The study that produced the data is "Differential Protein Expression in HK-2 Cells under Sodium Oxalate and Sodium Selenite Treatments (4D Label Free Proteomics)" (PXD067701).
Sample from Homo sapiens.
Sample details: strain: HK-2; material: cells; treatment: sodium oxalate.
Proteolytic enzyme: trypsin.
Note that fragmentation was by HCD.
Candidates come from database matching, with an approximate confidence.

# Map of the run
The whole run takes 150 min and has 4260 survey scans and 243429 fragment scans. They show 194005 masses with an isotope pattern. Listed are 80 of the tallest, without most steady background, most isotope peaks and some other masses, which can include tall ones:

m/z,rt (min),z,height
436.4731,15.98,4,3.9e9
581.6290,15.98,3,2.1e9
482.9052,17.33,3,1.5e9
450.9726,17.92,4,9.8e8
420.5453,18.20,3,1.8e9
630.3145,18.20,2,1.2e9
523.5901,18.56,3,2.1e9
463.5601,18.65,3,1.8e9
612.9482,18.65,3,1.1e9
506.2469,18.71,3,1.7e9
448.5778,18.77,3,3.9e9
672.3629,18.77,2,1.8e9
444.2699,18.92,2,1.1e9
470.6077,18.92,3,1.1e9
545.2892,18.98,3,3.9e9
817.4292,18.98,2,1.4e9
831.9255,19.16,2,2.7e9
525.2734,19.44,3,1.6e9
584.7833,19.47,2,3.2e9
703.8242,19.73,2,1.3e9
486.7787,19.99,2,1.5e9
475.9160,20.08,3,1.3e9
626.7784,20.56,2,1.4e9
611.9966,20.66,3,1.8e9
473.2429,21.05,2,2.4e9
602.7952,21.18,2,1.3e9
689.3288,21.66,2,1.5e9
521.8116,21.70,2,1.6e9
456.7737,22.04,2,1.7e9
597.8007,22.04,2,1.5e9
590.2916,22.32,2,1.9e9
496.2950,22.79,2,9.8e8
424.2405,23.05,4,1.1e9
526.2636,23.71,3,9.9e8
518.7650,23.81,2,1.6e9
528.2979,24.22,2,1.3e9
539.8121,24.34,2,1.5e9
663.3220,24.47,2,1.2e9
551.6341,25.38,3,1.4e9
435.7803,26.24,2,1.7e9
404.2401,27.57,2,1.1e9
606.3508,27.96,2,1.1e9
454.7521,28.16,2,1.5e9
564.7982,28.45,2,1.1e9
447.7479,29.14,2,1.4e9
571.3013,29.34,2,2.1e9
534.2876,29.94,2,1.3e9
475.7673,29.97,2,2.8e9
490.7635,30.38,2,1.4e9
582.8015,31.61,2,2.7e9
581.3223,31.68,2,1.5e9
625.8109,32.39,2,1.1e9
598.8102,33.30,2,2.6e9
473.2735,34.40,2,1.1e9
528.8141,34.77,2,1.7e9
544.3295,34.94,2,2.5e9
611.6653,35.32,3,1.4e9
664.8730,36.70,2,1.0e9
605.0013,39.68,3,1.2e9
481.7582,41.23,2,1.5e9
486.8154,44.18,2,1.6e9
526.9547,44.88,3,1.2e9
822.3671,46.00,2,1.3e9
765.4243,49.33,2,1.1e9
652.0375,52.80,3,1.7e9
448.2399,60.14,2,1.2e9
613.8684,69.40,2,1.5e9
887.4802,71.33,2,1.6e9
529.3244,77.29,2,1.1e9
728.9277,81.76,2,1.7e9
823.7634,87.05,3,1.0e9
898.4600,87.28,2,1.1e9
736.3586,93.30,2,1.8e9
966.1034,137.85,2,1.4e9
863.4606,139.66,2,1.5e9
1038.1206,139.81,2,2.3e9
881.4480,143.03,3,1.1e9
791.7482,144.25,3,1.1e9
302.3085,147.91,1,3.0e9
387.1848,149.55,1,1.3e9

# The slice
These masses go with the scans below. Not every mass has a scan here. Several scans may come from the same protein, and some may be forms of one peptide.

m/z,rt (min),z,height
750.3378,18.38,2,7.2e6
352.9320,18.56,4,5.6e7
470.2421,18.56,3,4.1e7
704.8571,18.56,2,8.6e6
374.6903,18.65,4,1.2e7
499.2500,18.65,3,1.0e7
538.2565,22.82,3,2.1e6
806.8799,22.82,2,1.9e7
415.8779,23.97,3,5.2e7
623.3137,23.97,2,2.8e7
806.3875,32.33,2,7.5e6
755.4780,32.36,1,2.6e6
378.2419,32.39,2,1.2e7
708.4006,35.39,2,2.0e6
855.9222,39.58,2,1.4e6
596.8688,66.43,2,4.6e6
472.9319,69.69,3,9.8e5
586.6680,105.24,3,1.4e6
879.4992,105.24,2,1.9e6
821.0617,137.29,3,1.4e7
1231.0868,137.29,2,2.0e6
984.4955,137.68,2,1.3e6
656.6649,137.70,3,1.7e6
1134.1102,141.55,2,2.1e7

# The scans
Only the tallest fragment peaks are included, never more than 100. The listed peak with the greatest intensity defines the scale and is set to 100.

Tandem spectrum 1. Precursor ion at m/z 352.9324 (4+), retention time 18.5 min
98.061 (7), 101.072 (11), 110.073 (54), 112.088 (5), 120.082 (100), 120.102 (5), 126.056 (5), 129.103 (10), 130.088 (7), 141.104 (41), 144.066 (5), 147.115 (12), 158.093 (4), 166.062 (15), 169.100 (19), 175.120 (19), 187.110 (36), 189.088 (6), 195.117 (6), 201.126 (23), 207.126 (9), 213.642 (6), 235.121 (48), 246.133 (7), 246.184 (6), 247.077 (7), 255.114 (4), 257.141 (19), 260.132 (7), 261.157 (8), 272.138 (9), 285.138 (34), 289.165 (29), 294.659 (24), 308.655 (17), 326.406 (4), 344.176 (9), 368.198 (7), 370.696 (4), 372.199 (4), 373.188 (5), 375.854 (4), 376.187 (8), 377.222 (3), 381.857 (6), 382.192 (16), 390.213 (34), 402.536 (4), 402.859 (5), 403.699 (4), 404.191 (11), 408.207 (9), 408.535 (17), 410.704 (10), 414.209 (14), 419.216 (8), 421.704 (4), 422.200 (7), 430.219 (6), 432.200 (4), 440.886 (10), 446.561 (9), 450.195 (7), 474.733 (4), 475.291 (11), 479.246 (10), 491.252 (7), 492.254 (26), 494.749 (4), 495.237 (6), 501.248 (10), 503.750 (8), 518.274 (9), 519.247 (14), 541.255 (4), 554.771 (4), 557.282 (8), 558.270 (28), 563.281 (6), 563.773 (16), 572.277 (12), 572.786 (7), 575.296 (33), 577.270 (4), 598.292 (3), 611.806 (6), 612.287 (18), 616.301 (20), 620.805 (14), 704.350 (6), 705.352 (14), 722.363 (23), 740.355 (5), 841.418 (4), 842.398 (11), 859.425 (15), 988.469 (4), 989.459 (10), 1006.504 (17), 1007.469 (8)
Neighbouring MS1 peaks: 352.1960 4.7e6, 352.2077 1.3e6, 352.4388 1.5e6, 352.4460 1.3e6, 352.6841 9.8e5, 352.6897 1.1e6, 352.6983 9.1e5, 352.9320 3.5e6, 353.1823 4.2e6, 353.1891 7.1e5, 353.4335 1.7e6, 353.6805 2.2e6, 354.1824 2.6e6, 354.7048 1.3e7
Assignments:
ion	m/z
y1 +R	175.120
y2 +N	289.165
y3 +T	390.213
y4 +Q	518.274
y5 +G	575.296
y6 +F	722.363
y7 +H	859.425
y7 2+	430.219
y8 +F	1006.504
y8 2+	503.750
y9 2+ +H	572.277
y9 3+	381.857
y10 2+ +P	620.805
y10 3+	414.209
y11 3+ +P	446.561
b2 +AP	169.100
b6 2+	344.176
y1-NH3	158.093
y2-NH3	272.138
y3-H2O	372.199
y3-NH3	373.188
y4-NH3	501.248
y5-H2O	557.282
y5-NH3	558.270
y6-H2O	704.350
y7-H2O	841.418
y7-NH3	842.398
y7-NH3 2+	421.704
y8-NH3	989.459
y8-H2O 2+	494.749
y8-NH3 2+	495.237
y9-H2O 2+	563.281
y9-NH3 2+	563.773
y10-H2O 2+	611.806
y10-NH3 2+	612.287
a2	141.104
internal PH-CO	207.126
internal PH	235.121
internal HF-CO	257.141
internal HF	285.138
internal PHF	382.192
internal HFH	422.200
internal PPHF	479.246
immonium Q	101.072
immonium H	110.073
immonium R-NH3	112.088
immonium F	120.082
Leading candidate: APPHFHFGQTNR
Assignment confidence: very strong

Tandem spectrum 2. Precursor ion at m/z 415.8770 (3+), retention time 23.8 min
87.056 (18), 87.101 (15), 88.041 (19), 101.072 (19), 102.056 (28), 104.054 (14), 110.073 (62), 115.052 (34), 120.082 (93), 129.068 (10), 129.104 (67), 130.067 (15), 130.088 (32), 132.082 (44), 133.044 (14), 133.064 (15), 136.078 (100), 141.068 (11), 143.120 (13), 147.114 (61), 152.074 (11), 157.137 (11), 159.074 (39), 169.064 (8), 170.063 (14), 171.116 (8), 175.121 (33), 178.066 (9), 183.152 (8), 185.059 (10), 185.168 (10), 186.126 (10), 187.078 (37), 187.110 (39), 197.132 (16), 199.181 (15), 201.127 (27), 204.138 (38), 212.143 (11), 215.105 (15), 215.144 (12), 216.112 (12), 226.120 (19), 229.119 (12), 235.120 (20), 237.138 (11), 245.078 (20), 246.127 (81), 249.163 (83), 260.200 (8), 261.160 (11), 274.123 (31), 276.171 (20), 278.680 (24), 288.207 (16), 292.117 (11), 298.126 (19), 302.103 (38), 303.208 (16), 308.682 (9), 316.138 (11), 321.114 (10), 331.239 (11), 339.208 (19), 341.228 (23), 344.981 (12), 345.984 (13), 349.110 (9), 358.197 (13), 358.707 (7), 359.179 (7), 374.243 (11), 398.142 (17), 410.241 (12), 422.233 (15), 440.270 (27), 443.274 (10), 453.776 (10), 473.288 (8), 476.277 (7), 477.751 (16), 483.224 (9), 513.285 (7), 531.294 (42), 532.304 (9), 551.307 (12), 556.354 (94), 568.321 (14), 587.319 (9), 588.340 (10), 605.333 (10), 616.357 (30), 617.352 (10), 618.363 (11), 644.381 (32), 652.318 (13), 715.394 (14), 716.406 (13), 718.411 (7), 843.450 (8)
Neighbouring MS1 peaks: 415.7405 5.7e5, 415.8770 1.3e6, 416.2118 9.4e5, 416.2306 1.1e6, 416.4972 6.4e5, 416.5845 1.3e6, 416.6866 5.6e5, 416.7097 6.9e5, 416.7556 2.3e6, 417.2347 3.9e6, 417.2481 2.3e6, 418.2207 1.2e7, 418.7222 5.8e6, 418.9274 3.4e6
Assignments:
ion	m/z
y1 +K	147.114
y2 +G	204.138
y3 +V	303.208
y4 +H	440.270
y5 +Q	568.321
y6 +F	715.394
y6 2+	358.197
y8 +GA	843.450
y8 2+	422.233
b2 +SW	274.123
y1-H2O	129.104
y1-NH3	130.088
y2-H2O	186.126
y2-NH3	187.110
y5-NH3	551.307
y9-H2O 2+	477.751
a2	246.127
immonium Q	101.072
immonium E	102.056
immonium H	110.073
immonium F	120.082
Leading candidate: SWEGAFQHVGK
Assignment confidence: very strong

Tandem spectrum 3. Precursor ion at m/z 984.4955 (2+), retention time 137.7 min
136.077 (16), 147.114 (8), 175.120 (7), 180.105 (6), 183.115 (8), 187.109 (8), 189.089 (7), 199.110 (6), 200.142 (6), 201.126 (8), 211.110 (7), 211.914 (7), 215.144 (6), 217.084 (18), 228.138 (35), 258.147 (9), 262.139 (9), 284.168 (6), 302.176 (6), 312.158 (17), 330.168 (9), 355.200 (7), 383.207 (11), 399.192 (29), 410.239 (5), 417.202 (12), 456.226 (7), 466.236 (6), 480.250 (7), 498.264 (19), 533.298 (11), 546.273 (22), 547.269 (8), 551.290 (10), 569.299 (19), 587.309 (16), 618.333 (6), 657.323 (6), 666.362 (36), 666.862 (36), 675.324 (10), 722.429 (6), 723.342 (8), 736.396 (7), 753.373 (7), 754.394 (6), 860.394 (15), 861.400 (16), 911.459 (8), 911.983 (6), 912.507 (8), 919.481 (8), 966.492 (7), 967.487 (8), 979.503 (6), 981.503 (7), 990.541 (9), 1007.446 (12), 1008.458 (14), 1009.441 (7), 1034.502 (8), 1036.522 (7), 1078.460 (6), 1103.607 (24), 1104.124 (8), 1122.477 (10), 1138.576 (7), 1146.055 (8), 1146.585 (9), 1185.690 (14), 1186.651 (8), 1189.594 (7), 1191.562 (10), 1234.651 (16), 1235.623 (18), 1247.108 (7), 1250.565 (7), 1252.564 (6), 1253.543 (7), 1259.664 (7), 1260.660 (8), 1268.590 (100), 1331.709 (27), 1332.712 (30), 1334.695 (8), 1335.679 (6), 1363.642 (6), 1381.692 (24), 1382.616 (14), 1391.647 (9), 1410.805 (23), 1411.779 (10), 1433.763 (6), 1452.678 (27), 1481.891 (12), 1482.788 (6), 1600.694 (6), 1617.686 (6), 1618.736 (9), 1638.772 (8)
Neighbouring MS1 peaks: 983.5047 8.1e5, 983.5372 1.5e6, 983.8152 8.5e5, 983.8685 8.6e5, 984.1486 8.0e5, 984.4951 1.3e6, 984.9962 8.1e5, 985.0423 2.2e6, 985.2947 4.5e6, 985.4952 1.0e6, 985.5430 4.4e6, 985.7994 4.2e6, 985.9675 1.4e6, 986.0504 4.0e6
Assignments:
ion	m/z
y1 +K	147.114
y2 +D	262.139
y4 +HF	546.273
y5 +E	675.324
y6 +W	861.400
y7 +F	1008.458
y9 +PY	1268.590
y10 +L	1381.692
y11 +A	1452.678
y13 +SV	1638.772
b2 +DT	217.084
b3 +L	330.168
b4 +S	417.202
b6 +VA	587.309
y9-H2O	1250.565
y10-H2O	1363.642
b3-H2O	312.158
b4-H2O	399.192
b5-H2O	498.264
b6-H2O	569.299
a2	189.089
a3	302.176
internal SVA	258.147
immonium Y	136.077
Leading candidate: DTLSVALPYFWEHFDK
Assignment confidence: very strong

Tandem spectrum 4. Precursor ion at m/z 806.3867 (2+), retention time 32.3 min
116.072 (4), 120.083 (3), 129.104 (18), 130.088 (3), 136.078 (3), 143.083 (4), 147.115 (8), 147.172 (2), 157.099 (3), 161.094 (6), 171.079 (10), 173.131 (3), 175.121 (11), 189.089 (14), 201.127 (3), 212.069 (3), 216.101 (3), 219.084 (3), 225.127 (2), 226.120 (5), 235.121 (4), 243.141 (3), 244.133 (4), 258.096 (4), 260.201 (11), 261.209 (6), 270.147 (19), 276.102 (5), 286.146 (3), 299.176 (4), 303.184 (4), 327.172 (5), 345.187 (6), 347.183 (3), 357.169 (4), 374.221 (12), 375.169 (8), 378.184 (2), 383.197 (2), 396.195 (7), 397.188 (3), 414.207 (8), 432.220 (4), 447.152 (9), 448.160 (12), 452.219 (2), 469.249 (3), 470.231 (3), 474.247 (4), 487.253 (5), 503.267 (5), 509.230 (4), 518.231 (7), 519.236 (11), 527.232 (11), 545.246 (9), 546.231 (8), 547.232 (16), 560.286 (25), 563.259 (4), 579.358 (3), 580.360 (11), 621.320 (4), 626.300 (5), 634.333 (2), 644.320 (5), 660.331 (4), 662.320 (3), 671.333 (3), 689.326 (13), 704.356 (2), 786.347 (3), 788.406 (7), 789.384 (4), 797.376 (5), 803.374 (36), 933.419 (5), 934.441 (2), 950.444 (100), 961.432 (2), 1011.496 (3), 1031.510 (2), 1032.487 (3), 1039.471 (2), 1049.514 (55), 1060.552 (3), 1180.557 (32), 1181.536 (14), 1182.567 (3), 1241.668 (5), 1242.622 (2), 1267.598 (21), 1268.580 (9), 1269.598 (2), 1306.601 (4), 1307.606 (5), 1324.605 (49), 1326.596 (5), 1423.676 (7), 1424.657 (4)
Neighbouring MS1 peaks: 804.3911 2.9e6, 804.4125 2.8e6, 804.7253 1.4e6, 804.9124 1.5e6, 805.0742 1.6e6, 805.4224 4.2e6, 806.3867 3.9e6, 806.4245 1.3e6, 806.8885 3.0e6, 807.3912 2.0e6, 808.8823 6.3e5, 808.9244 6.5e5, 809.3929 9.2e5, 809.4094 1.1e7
Assignments:
ion	m/z
y1 +R	175.121
y2 +Q	303.184
y3 +A	374.221
y4 +E	503.267
y5 +G	560.286
y6 +E	689.326
y7 +N	803.374
y8 +F	950.444
y9 +V	1049.514
y10 +M	1180.557
y11 +S	1267.598
y12 +G	1324.605
y13 +V	1423.676
b2 +ST	189.089
b4 +VG	345.187
b5 +S	432.220
b6 +M	563.259
b7 +V	662.320
y7-NH3	786.347
y8-NH3	933.419
y9-H2O	1031.510
y9-NH3	1032.487
y12-H2O	1306.601
y12-NH3	1307.606
b2-H2O	171.079
b3-H2O	270.147
b4-H2O	327.172
b5-H2O	414.207
b6-H2O	545.246
b7-H2O	644.320
a2	161.094
a7	634.333
p-H2O 2+	797.376
internal VG-CO	129.104
internal VG	157.099
internal TV-CO	173.131
internal TV	201.127
internal SM	219.084
internal VGS-H2O	226.120
internal VGS	244.133
immonium F	120.083
Leading candidate: STVGSMVFNEGEAQR
Assignment confidence: very strong

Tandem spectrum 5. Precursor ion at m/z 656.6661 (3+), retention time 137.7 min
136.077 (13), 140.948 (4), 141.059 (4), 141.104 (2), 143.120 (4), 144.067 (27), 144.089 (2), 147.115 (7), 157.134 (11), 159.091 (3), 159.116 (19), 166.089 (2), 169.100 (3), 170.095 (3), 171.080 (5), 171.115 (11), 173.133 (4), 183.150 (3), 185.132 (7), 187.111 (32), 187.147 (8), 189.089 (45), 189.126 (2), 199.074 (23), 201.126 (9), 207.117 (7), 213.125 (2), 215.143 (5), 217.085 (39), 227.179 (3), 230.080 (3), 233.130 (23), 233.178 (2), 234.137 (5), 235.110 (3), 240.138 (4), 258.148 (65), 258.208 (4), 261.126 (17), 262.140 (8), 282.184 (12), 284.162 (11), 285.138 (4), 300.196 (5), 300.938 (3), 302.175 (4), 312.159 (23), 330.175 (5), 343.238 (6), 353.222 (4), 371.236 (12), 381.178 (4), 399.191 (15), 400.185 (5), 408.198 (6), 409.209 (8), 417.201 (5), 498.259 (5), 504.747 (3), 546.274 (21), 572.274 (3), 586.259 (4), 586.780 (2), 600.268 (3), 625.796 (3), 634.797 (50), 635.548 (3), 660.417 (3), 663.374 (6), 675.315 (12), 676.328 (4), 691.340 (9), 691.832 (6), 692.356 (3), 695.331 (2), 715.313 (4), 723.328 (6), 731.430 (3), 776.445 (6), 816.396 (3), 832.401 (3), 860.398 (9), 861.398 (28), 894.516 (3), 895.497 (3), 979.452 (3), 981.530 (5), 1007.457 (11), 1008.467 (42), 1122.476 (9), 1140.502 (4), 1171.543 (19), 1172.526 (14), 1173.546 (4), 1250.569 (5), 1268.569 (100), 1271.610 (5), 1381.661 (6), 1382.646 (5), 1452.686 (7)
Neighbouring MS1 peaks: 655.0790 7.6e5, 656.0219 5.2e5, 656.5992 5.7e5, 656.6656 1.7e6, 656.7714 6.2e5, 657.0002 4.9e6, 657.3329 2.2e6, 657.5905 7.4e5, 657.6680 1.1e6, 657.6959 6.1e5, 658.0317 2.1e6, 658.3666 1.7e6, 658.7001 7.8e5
The same neutral mass as scan 3, at another charge and at about the same time. Recurring here: that scan's y1, y2, y4, y5, y6, y7, y9 and y11.
Assignments:
ion	m/z
y1 +K	147.115
y2 +D	262.140
y3 +F	409.209
y4 +H	546.274
y5 +E	675.315
y6 +W	861.398
y7 +F	1008.467
y8 +Y	1171.543
y8 2+	586.259
y9 +P	1268.569
y9 2+	634.797
y10 +L	1381.661
y10 2+	691.340
y11 +A	1452.686
b2 +DT	217.085
b3 +L	330.175
b4 +S	417.201
y9-H2O	1250.569
y9-H2O 2+	625.796
b2-H2O	199.074
b3-H2O	312.159
b4-H2O	399.191
b5-H2O	498.259
a2	189.089
a3	302.175
internal VA-CO	143.120
internal AL-CO	157.134
internal SV-CO	159.116
internal SV-H2O	169.100
internal VA	171.115
internal AL	185.132
internal SV	187.111
internal TL-CO	187.147
internal LS	201.126
internal TL	215.143
internal PY-CO	233.130
internal SVA-H2O	240.138
internal SVA	258.148
internal PY	261.126
internal ALP	282.184
internal HF	285.138
internal LSV	300.196
internal PYF	408.198
immonium Y	136.077
immonium W	159.091
Leading candidate: DTLSVALPYFWEHFDK
Assignment confidence: very strong

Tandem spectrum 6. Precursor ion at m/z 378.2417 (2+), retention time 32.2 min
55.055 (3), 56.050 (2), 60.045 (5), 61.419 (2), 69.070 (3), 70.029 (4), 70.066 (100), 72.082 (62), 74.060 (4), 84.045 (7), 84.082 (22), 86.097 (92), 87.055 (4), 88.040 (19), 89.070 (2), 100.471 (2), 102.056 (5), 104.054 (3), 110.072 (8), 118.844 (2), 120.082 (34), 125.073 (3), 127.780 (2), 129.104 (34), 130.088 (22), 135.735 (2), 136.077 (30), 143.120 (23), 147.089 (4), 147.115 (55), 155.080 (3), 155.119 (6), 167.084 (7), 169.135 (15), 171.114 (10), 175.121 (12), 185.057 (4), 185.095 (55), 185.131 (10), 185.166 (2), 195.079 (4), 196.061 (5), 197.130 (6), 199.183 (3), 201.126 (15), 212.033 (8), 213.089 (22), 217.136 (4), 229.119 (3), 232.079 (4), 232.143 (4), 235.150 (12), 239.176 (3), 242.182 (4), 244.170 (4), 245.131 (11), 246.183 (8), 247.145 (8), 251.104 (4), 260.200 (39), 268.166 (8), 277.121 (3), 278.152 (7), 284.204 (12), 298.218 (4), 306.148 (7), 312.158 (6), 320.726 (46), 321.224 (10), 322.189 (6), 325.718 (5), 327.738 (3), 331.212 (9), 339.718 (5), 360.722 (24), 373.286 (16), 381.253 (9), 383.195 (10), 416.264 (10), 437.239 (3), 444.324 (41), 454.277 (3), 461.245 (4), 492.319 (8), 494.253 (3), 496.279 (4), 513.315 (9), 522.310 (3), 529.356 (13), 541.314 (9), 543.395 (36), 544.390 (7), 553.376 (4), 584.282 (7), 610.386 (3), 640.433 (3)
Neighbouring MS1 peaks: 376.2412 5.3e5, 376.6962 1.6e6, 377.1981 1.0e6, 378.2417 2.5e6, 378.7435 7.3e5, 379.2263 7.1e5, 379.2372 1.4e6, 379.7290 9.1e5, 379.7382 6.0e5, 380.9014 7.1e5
Assignments:
ion	m/z
y1 +K	147.115
y2 +L	260.200
y3 +I	373.286
y4 +A	444.324
y5 +V	543.395
y6 2+ +P	320.726
b2 +DP	213.089
b3 +V	312.158
b4 +A	383.195
b5 +I	496.279
y1-H2O	129.104
y1-NH3	130.088
b2-H2O	195.079
a1	88.040
a2	185.095
internal VA-CO	143.120
internal PV-CO	169.135
internal VA	171.114
internal AI	185.131
internal PV	197.130
internal AIL	298.218
internal PVAI	381.253
immonium P	70.066
immonium V	72.082
immonium K-NH3	84.082
immonium L/I	86.097
Leading candidate: DPVAILK
Assignment confidence: very strong

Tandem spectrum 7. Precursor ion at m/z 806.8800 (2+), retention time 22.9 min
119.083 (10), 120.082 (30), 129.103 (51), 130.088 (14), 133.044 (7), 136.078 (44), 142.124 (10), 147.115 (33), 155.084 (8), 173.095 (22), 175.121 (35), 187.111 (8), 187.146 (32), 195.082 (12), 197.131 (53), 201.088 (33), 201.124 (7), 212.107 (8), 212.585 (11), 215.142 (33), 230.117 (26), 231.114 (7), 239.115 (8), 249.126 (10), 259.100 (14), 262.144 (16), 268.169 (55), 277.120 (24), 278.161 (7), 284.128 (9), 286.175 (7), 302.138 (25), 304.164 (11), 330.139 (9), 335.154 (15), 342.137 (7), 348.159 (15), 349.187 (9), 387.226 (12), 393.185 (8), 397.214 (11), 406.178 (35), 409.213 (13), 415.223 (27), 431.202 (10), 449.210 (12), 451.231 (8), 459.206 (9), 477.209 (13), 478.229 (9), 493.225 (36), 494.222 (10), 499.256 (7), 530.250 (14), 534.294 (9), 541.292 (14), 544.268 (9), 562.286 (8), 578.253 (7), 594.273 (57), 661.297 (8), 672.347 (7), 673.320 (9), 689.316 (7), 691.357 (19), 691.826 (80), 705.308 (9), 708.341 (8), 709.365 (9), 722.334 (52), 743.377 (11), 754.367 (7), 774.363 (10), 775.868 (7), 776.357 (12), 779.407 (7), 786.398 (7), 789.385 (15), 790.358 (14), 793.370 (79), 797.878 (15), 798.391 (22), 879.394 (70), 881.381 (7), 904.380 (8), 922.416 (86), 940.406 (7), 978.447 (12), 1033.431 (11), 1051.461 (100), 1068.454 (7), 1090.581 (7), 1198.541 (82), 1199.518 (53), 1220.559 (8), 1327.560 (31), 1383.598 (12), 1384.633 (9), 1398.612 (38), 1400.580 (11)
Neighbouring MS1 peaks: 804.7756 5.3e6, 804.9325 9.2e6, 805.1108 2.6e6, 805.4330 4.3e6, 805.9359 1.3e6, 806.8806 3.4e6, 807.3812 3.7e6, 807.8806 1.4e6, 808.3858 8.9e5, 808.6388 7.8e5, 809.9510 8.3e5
Assignments:
ion	m/z
y1 +R	175.121
y2 +C(cam)	335.154
y4 +SA	493.225
y5 +T	594.273
y6 +Q	722.334
y7 +A	793.370
y8 +E	922.416
y9 +E	1051.461
y12 +AEF	1398.612
b2 +LT	215.142
b4 +AE	415.223
y6-NH3	705.308
b2-H2O	197.131
b3-H2O	268.169
b4-H2O	397.214
b6-H2O	673.320
a2	187.146
a4	387.226
p-H2O 2+	797.878
internal TA-H2O	155.084
internal TA	173.095
internal AE	201.088
internal QT-H2O	212.107
internal QT	230.117
internal EF-CO	249.126
internal EF	277.120
internal TAE-H2O	284.128
internal TAE	302.138
internal AEF	348.159
internal TAEF	449.210
immonium F	120.082
immonium C(cam)	133.044
Leading candidate: LTAEFEEAQTSAC(cam)R
Assignment confidence: very strong

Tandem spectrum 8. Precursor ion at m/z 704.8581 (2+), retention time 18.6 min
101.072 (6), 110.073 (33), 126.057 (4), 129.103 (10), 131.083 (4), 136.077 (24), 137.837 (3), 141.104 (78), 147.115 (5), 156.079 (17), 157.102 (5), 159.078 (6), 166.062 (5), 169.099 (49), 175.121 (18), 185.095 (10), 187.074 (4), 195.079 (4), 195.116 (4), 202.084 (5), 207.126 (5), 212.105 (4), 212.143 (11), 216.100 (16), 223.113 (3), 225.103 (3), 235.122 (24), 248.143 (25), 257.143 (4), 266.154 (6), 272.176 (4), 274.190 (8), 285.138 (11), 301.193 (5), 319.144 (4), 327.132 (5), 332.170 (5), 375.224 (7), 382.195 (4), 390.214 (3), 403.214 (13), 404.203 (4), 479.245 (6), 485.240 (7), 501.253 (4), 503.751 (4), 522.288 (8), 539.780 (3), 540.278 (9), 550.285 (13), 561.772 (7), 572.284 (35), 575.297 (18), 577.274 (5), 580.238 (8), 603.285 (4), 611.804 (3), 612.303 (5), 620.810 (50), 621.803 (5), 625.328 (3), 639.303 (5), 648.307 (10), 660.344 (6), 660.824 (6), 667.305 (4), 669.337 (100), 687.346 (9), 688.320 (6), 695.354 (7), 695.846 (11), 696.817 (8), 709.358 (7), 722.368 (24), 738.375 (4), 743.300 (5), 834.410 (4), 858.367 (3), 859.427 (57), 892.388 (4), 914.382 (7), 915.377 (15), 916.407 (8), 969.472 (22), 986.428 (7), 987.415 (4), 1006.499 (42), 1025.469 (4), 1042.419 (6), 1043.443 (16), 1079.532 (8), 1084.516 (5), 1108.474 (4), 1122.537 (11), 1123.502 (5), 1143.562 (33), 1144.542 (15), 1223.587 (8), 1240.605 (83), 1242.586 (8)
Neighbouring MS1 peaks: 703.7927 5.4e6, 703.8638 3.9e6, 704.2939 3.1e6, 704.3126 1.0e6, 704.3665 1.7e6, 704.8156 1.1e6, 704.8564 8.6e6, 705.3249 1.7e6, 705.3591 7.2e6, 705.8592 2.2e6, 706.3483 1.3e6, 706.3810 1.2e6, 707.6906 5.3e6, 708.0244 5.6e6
Same neutral mass as scan 1, in a different charge state and at about the same time. Shared peaks include that scan's y3, y5, y6, y7, y8, y8 2+, y9 2+ and y10 2+.
Assignments:
ion	m/z
y1 +R	175.121
y3 +TN	390.214
y5 +GQ	575.297
y6 +F	722.368
y7 +H	859.427
y8 +F	1006.499
y8 2+	503.751
y9 +H	1143.562
y9 2+	572.284
y10 +P	1240.605
y10 2+	620.810
y11 2+ +P	669.337
b2 +AP	169.099
b3 +P	266.154
b4 +H	403.214
b5 +F	550.285
b6 +H	687.346
b7 +F	834.410
y4-NH3	501.253
y10-NH3	1223.587
y10-H2O 2+	611.804
y10-NH3 2+	612.303
y11-NH3 2+	660.824
b3-H2O	248.143
a2	141.104
a5	522.288
p-H2O 2+	695.846
internal PP	195.116
internal PH-CO	207.126
internal TN	216.100
internal PH	235.122
internal HF-CO	257.143
internal HF	285.138
internal PHF	382.195
internal PPHF	479.245
immonium Q	101.072
immonium H	110.073
Leading candidate: APPHFHFGQTNR
Assignment confidence: very strong

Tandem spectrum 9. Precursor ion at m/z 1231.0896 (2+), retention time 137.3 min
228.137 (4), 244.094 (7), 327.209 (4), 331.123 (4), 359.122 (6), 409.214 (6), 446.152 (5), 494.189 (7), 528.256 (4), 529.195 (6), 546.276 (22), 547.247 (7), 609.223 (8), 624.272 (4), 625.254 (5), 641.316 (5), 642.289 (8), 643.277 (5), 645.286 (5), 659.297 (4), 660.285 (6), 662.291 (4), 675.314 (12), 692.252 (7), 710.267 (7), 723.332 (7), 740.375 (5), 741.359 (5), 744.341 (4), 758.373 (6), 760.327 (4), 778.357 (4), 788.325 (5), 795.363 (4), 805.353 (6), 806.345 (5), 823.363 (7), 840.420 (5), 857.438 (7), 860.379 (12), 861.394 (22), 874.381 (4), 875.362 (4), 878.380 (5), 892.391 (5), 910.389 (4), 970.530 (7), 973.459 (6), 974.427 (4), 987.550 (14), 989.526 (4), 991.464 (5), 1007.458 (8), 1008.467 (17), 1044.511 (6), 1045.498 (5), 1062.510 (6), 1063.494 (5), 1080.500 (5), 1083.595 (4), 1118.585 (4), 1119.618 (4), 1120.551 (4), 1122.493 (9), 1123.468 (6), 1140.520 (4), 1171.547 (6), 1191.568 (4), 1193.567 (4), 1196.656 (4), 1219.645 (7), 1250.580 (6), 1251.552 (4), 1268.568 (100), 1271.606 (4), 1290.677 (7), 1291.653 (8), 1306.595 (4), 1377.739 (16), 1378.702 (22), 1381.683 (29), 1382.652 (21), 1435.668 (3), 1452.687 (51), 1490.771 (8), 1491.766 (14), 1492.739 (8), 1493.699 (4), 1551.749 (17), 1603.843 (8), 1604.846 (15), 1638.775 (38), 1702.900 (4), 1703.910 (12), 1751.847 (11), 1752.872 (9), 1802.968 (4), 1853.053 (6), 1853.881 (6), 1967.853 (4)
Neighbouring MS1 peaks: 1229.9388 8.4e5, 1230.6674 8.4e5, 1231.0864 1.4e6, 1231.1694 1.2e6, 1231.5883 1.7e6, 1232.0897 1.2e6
Against scan 5, this peptide measures about 493.19 Da heavier. Recurring here: scan 5's y4, y5, y6, y7, y8, y9, y10 and y11. Shifted by that mass: that scan's b2 to 710.267 (b6 here), b3 to 823.363 (b7 here), b4 to 910.389 (b8 here).
Assignments:
ion	m/z
y3 +FDK	409.214
y4 +H	546.276
y5 +E	675.314
y6 +W	861.394
y7 +F	1008.467
y8 +Y	1171.547
y9 +P	1268.568
y10 +L	1381.683
y11 +A	1452.687
y12 +V	1551.749
y13 +S	1638.775
y14 +L	1751.847
b4	494.189
b5 +D	609.223
b6 +T	710.267
b7 +L	823.363
b8 +S	910.389
b10 +VA	1080.500
b11 +L	1193.567
y4-H2O	528.256
y9-H2O	1250.580
y9-NH3	1251.552
y19-H2O 2+	1140.520
b6-H2O	692.252
b7-H2O	805.353
b8-H2O	892.391
b13-H2O	1435.668
internal NE	244.094
internal NED	359.122
internal SNED	446.152
internal PYFWEH	860.379
Leading candidate: YSNEDTLSVALPYFWEHFDK
Assignment confidence: very strong

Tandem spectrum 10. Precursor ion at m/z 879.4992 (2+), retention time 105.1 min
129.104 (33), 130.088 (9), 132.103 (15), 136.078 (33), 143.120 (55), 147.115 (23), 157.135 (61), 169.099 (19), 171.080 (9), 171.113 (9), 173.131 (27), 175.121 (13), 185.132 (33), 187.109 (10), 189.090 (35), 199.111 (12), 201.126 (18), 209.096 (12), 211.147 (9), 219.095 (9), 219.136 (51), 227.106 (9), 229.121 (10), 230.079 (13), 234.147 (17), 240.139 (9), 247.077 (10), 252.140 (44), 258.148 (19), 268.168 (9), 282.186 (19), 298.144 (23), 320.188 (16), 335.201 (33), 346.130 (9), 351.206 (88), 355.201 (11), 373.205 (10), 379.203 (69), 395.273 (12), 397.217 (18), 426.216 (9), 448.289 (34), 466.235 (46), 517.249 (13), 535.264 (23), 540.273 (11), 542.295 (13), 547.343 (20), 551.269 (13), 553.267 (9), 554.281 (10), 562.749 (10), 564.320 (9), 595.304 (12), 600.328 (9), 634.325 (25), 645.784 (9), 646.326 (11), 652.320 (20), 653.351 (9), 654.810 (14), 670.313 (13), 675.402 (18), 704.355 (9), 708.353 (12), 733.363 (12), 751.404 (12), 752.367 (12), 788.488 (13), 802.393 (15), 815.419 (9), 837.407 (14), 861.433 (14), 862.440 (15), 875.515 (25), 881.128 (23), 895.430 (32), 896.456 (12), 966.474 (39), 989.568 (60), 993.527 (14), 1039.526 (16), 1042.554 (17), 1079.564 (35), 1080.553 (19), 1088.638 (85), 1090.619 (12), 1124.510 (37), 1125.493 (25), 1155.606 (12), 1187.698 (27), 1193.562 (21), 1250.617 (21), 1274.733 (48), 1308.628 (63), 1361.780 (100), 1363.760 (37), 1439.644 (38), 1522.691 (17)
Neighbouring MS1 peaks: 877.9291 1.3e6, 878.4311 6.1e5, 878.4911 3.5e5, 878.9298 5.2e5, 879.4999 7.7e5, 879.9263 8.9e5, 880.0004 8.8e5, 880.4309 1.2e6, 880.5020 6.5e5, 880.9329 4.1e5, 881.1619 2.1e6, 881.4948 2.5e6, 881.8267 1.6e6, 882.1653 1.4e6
Assignments:
ion	m/z
y1 +K	147.115
y2 +S	234.147
y5 +VLT	547.343
y6 +Q	675.402
y7 +I	788.488
y8 +S	875.515
y9 +N	989.568
y10 +V	1088.638
y11 +V	1187.698
y12 +S	1274.733
y13 +S	1361.780
b2 +EP	227.106
b3 +A	298.144
b4 +V	397.217
y1-H2O	129.104
y1-NH3	130.088
b2-H2O	209.096
b4-H2O	379.203
b5-H2O	466.235
b6-H2O	553.267
b7-H2O	652.320
b8-H2O	751.404
a2	199.111
internal AVS	258.148
internal PAV	268.168
internal PAVS	355.201
Leading candidate: EPAVSSVVNSIQVLTSK
Assignment confidence: very strong

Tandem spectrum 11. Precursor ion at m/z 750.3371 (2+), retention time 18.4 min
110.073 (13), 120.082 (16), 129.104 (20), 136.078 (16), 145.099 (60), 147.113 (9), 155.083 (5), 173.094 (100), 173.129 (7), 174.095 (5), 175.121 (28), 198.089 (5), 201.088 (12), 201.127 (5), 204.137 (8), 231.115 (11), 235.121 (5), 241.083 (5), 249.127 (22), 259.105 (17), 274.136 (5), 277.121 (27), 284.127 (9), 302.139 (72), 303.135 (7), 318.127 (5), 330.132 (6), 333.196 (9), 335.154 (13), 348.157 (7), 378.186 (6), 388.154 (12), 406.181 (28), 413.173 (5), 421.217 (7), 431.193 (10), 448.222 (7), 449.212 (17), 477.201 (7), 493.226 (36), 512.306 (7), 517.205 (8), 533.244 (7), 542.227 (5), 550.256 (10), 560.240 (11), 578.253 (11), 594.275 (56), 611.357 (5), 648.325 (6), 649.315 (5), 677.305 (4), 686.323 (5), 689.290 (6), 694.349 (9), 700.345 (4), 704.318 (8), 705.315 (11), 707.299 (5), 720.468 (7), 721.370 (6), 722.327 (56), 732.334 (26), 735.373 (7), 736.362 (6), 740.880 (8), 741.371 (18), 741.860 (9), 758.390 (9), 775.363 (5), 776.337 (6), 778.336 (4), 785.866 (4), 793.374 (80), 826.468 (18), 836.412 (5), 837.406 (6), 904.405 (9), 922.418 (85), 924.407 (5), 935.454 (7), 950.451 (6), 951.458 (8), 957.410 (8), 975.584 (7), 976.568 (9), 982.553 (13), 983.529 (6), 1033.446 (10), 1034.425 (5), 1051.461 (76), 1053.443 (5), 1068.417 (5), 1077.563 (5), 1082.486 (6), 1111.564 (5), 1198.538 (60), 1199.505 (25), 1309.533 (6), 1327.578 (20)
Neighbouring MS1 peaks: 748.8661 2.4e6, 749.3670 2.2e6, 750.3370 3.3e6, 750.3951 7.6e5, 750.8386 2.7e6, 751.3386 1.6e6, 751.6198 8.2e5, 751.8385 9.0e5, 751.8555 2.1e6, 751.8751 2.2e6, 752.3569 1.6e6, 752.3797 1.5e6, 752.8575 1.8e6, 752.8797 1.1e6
Compared with scan 7, the neutral mass is about 113.09 Da lighter. The peaks in common include that scan's y1, y2, y4, y5, y7, y8 and y9. Moved by the same mass: that scan's b4 to 302.139 (b3 here).
Assignments:
ion	m/z
y1 +R	175.121
y2 +C(cam)	335.154
y4 +SA	493.226
y5 +T	594.275
y7 +AQ	793.374
y8 +E	922.418
y9 +E	1051.461
y10 +F	1198.538
y11 +E	1327.578
b2 +TA	173.094
b3 +E	302.139
b4 +F	449.212
b5 +E	578.253
b6 +E	707.299
b7 +A	778.336
y2-NH3	318.127
y6-H2O	704.318
y6-NH3	705.315
y7-H2O	775.363
y8-H2O	904.405
y9-H2O	1033.446
b2-H2O	155.083
b3-H2O	284.127
b5-H2O	560.240
b6-H2O	689.290
a2	145.099
a4	421.217
a5	550.256
internal AE	201.088
internal EF-CO	249.127
internal EF	277.121
internal EEA	330.132
immonium F	120.082
Leading candidate: TAEFEEAQTSAC(cam)R
Assignment confidence: very strong

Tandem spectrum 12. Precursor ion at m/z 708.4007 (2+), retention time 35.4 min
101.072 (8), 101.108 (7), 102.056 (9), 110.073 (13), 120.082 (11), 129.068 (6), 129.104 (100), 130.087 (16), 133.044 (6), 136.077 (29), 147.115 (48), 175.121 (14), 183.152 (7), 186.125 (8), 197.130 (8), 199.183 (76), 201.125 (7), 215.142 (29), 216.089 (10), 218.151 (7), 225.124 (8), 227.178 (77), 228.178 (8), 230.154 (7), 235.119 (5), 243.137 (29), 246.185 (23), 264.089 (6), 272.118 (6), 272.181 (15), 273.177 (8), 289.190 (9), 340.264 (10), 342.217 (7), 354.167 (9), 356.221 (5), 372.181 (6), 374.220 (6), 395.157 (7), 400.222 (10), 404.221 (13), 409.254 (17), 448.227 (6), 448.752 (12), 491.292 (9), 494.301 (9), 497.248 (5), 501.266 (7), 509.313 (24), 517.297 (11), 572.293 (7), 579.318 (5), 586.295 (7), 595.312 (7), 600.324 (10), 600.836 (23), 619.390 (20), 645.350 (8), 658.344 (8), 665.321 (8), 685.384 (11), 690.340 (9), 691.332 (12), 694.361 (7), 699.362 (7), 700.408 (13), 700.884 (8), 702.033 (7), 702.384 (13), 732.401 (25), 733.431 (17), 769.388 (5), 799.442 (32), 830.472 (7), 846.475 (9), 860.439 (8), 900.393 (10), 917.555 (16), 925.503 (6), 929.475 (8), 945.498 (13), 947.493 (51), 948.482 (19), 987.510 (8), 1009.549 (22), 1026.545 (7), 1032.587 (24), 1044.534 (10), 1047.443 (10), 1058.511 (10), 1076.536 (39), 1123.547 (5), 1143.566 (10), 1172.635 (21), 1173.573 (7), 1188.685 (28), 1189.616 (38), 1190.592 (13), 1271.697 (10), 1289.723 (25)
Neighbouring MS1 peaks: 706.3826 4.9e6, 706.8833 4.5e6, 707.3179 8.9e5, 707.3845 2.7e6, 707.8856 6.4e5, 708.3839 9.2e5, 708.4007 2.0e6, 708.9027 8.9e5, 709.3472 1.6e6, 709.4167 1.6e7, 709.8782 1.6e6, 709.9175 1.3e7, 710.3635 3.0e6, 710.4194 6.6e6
Assignments:
ion	m/z
y1 +K	147.115
y2 +A	218.151
y3 +A	289.190
y4 +D	404.221
y5 +L	517.297
y6 +Q	645.350
y7 +S	732.401
y8 +Q	860.439
y9 +S	947.493
y10 +E	1076.536
y11 +L	1189.616
y11 2+	595.312
b2 +LL	227.178
b3 +L	340.264
y1-H2O	129.104
y1-NH3	130.087
y2-NH3	201.125
y9-H2O	929.475
y10-H2O	1058.511
y11-H2O 2+	586.295
a2	199.183
internal LLE	356.221
immonium Q	101.072
immonium K	101.108
immonium E	102.056
Leading candidate: LLLESQSQLDAAK
Assignment confidence: very strong

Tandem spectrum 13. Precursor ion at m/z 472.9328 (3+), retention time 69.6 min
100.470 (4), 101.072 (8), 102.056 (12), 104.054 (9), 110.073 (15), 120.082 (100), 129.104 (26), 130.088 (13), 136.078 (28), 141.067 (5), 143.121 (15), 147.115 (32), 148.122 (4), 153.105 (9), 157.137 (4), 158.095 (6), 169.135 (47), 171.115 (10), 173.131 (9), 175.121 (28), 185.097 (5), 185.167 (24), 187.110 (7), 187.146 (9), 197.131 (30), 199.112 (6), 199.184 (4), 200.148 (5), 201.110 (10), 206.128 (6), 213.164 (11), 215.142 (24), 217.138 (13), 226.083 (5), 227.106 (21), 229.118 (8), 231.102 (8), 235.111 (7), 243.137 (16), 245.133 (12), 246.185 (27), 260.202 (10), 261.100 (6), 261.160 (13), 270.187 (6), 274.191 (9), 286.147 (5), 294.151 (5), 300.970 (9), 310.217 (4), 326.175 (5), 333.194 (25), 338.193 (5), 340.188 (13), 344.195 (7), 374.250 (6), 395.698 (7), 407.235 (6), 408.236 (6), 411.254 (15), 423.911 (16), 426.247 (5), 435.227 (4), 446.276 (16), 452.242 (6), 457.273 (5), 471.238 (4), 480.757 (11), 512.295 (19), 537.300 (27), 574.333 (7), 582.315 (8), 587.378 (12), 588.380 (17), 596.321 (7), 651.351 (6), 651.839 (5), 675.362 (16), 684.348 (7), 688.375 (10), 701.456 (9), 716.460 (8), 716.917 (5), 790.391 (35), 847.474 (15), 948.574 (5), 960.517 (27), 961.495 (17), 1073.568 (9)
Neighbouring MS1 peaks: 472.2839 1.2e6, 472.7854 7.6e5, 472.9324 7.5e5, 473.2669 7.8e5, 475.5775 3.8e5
Assignments:
ion	m/z
y1 +R	175.121
y2 +V	274.191
y3 +H	411.254
y3 2+	206.128
y4 +T	512.295
y5 +Y	675.362
y6 +D	790.391
y6 2+	395.698
y7 2+ +I	452.242
y8 +G	960.517
y8 2+	480.757
y9 +L	1073.568
y9 2+	537.300
b2 +FP	245.133
b3 +V	344.195
b4 +L	457.273
y1-NH3	158.095
a2	217.138
internal PVL	310.217
immonium H	110.073
immonium F	120.082
immonium Y	136.078
Leading candidate: FPVLGIDYTHVR
Assignment confidence: very strong

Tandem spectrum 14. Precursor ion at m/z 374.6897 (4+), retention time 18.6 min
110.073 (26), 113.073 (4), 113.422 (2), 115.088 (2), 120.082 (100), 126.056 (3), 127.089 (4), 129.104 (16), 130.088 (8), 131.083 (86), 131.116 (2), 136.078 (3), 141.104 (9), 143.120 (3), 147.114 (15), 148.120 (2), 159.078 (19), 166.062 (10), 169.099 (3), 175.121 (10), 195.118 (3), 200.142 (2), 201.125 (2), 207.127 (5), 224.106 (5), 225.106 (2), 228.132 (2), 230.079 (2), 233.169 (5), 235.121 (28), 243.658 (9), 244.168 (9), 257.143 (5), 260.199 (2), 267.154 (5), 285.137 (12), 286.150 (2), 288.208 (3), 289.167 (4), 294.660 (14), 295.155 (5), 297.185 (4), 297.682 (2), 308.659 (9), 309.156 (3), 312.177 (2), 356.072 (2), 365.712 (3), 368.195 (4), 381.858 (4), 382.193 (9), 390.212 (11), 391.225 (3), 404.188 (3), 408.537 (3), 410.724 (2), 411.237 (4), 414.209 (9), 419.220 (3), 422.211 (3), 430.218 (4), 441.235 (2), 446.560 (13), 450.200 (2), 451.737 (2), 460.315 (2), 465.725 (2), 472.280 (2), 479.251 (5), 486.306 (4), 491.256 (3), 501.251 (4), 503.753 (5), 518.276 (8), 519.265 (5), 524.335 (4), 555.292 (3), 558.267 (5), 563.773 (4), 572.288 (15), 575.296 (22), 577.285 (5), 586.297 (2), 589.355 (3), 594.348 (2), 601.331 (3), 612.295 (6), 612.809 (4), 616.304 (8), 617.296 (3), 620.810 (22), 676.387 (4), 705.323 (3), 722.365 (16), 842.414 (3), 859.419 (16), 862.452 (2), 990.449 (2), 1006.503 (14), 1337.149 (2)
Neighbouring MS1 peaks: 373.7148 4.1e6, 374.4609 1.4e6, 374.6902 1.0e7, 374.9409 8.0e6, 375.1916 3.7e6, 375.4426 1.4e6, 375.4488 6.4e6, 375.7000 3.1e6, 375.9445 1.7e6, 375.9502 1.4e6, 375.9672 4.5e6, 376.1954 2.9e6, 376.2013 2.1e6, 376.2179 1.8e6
Against scan 8, this peptide measures about 87.03 Da heavier. Recurring here: scan 8's y3, y5, y6, y7, y8, y8 2+, y9 2+ and y10 2+.
Assignments:
ion	m/z
y1 +R	175.121
y2 +N	289.167
y3 +T	390.212
y4 +Q	518.276
y5 +G	575.296
y6 +F	722.365
y7 +H	859.419
y7 2+	430.218
y8 +F	1006.503
y8 2+	503.753
y9 2+ +H	572.288
y9 3+	381.858
y10 2+ +P	620.810
y10 3+	414.209
y11 3+ +P	446.560
b2 +SA	159.078
y4-NH3	501.251
y5-NH3	558.267
y9-NH3 2+	563.773
y10-NH3 2+	612.295
a2	131.083
internal AP-CO	141.104
internal AP	169.099
internal PH-CO	207.127
internal PH	235.121
internal HF-CO	257.143
internal HF	285.137
internal PHF	382.193
internal PPHFH	616.304
immonium H	110.073
immonium F	120.082
Leading candidate: SAPPHFHFGQTNR
Assignment confidence: very strong

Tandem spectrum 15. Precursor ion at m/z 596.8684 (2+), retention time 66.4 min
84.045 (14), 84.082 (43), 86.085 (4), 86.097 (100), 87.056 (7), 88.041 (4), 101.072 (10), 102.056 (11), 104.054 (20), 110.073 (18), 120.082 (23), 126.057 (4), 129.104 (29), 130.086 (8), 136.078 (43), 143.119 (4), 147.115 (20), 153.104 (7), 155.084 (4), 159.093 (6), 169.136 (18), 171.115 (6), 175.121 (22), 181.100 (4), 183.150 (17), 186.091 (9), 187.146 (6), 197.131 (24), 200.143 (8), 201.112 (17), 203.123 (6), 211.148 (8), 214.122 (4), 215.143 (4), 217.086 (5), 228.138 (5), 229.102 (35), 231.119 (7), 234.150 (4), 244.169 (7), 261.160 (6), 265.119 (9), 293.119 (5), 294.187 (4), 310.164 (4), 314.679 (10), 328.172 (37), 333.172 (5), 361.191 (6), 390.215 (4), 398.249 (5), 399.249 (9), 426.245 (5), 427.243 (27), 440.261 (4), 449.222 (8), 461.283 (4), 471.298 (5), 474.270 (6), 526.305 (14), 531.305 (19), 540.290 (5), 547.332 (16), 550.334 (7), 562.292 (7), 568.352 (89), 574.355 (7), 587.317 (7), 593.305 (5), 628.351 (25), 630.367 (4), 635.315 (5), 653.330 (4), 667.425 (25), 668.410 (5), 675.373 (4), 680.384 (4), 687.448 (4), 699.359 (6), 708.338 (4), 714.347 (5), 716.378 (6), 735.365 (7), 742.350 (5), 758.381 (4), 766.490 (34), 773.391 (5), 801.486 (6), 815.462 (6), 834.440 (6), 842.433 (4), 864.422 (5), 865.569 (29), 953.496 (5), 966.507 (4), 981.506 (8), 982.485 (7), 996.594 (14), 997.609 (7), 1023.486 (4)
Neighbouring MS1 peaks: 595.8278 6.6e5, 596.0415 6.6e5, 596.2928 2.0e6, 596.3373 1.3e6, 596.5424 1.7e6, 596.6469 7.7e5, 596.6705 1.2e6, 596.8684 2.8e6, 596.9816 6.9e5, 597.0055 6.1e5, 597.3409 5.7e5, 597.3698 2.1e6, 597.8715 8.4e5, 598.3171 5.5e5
Assignments:
ion	m/z
y1 +K	147.115
y5	471.298
y6 +P	568.352
y7 +V	667.425
y8 +V	766.490
y9 +V	865.569
y10 +M	996.594
y11 2+ +P	547.332
b2 +VP	197.131
b3 +M	328.172
b4 +V	427.243
b5 +V	526.305
y1-H2O	129.104
y1-NH3	130.086
y2-H2O	200.143
b3-H2O	310.164
b8-H2O	801.486
a2	169.136
a4	399.249
internal VGA	228.138
internal VPP	294.187
immonium K-NH3	84.082
immonium M	104.054
Leading candidate: VPMVVVPPVGAK
Assignment confidence: very strong

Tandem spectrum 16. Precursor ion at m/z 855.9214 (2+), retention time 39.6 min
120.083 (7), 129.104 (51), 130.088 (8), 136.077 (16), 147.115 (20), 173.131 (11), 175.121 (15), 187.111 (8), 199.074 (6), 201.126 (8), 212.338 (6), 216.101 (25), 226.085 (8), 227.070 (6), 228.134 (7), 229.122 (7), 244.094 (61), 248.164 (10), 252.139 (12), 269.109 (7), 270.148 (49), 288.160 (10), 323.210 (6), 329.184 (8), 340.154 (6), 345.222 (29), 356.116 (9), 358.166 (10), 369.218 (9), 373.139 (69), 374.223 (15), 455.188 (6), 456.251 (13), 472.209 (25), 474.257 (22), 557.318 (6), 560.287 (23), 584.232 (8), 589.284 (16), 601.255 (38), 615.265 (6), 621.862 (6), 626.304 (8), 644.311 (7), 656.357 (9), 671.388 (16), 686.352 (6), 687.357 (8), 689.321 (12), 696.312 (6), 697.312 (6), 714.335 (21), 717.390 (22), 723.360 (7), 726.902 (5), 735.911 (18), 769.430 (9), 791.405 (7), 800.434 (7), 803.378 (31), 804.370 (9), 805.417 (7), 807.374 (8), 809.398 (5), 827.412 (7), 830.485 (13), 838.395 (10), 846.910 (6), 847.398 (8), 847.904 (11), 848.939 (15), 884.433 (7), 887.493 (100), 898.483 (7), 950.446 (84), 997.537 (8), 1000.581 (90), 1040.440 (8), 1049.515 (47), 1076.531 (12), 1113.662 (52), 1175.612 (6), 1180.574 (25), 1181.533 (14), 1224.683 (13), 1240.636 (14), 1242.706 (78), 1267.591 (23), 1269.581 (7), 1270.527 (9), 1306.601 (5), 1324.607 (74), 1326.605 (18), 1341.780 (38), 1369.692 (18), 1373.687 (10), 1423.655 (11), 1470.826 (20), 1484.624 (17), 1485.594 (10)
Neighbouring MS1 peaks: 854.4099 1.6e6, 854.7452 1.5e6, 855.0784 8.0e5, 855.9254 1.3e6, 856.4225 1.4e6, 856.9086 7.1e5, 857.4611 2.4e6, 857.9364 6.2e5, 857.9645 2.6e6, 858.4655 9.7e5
Relative to scan 4, the neutral mass is about 99.07 Da heavier. Shared peaks include scan 4's y1, y3, y5, y7, y8, y9, y11 and y12. Shifted by that mass: scan 4's b2 to 288.160 (b3 here).
Assignments:
ion	m/z
y1 +R	175.121
y3 +AQ	374.223
y5 +GE	560.287
y7 +NE	803.378
y8 +F	950.446
y9 +V	1049.515
y11 +SM	1267.591
y12 +G	1324.607
b2 +VS	187.111
b3 +T	288.160
y12-H2O	1306.601
b3-H2O	270.148
b4-H2O	369.218
b7-H2O	644.311
p-H2O 2+	846.910
immonium F	120.083
Leading candidate: VSTVGSMVFNEGEAQR
Assignment confidence: very strong

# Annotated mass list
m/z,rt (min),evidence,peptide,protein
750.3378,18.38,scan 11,TAEFEEAQTSAC(cam)R,RRBP1
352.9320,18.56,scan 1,APPHFHFGQTNR,EEF1G
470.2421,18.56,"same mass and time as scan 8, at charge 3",APPHFHFGQTNR,EEF1G
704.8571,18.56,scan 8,APPHFHFGQTNR,EEF1G
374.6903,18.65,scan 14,SAPPHFHFGQTNR,EEF1G
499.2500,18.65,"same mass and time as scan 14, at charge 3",SAPPHFHFGQTNR,EEF1G
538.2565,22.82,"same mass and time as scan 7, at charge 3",LTAEFEEAQTSAC(cam)R,RRBP1
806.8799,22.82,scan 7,LTAEFEEAQTSAC(cam)R,RRBP1
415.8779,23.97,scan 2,SWEGAFQHVGK,EEF1G
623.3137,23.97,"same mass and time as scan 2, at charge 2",SWEGAFQHVGK,EEF1G
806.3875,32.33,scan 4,STVGSMVFNEGEAQR,RRBP1
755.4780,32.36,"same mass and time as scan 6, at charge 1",DPVAILK,RRBP1
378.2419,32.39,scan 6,DPVAILK,RRBP1
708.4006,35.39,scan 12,LLLESQSQLDAAK,RRBP1
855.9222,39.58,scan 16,VSTVGSMVFNEGEAQR,RRBP1
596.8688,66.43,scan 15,VPMVVVPPVGAK,RRBP1
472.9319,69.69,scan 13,FPVLGIDYTHVR,SLC9A1
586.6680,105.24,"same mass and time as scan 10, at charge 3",EPAVSSVVNSIQVLTSK,RRBP1
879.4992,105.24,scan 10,EPAVSSVVNSIQVLTSK,RRBP1
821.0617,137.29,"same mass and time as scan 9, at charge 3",YSNEDTLSVALPYFWEHFDK,EEF1G
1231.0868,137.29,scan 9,YSNEDTLSVALPYFWEHFDK,EEF1G
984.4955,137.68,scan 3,DTLSVALPYFWEHFDK,EEF1G
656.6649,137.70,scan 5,DTLSVALPYFWEHFDK,EEF1G
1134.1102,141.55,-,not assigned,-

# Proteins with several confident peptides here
- Scans 1, 2, 3, 5, 8, 9 and 14: 5 peptides of Elongation factor 1-gamma (EEF1G, P26641). These scans cover residues 33-45, 297-316 and 418-428 of its 437 residues.
- Scans 4, 6, 7, 10, 11, 12, 15 and 16: 8 peptides of Ribosome-binding protein 1 (RRBP1, Q9P2E9). These scans cover residues 150-166, 177-188, 654-669, 693-699, 1229-1241 and 1311-1324 of its 1410 residues.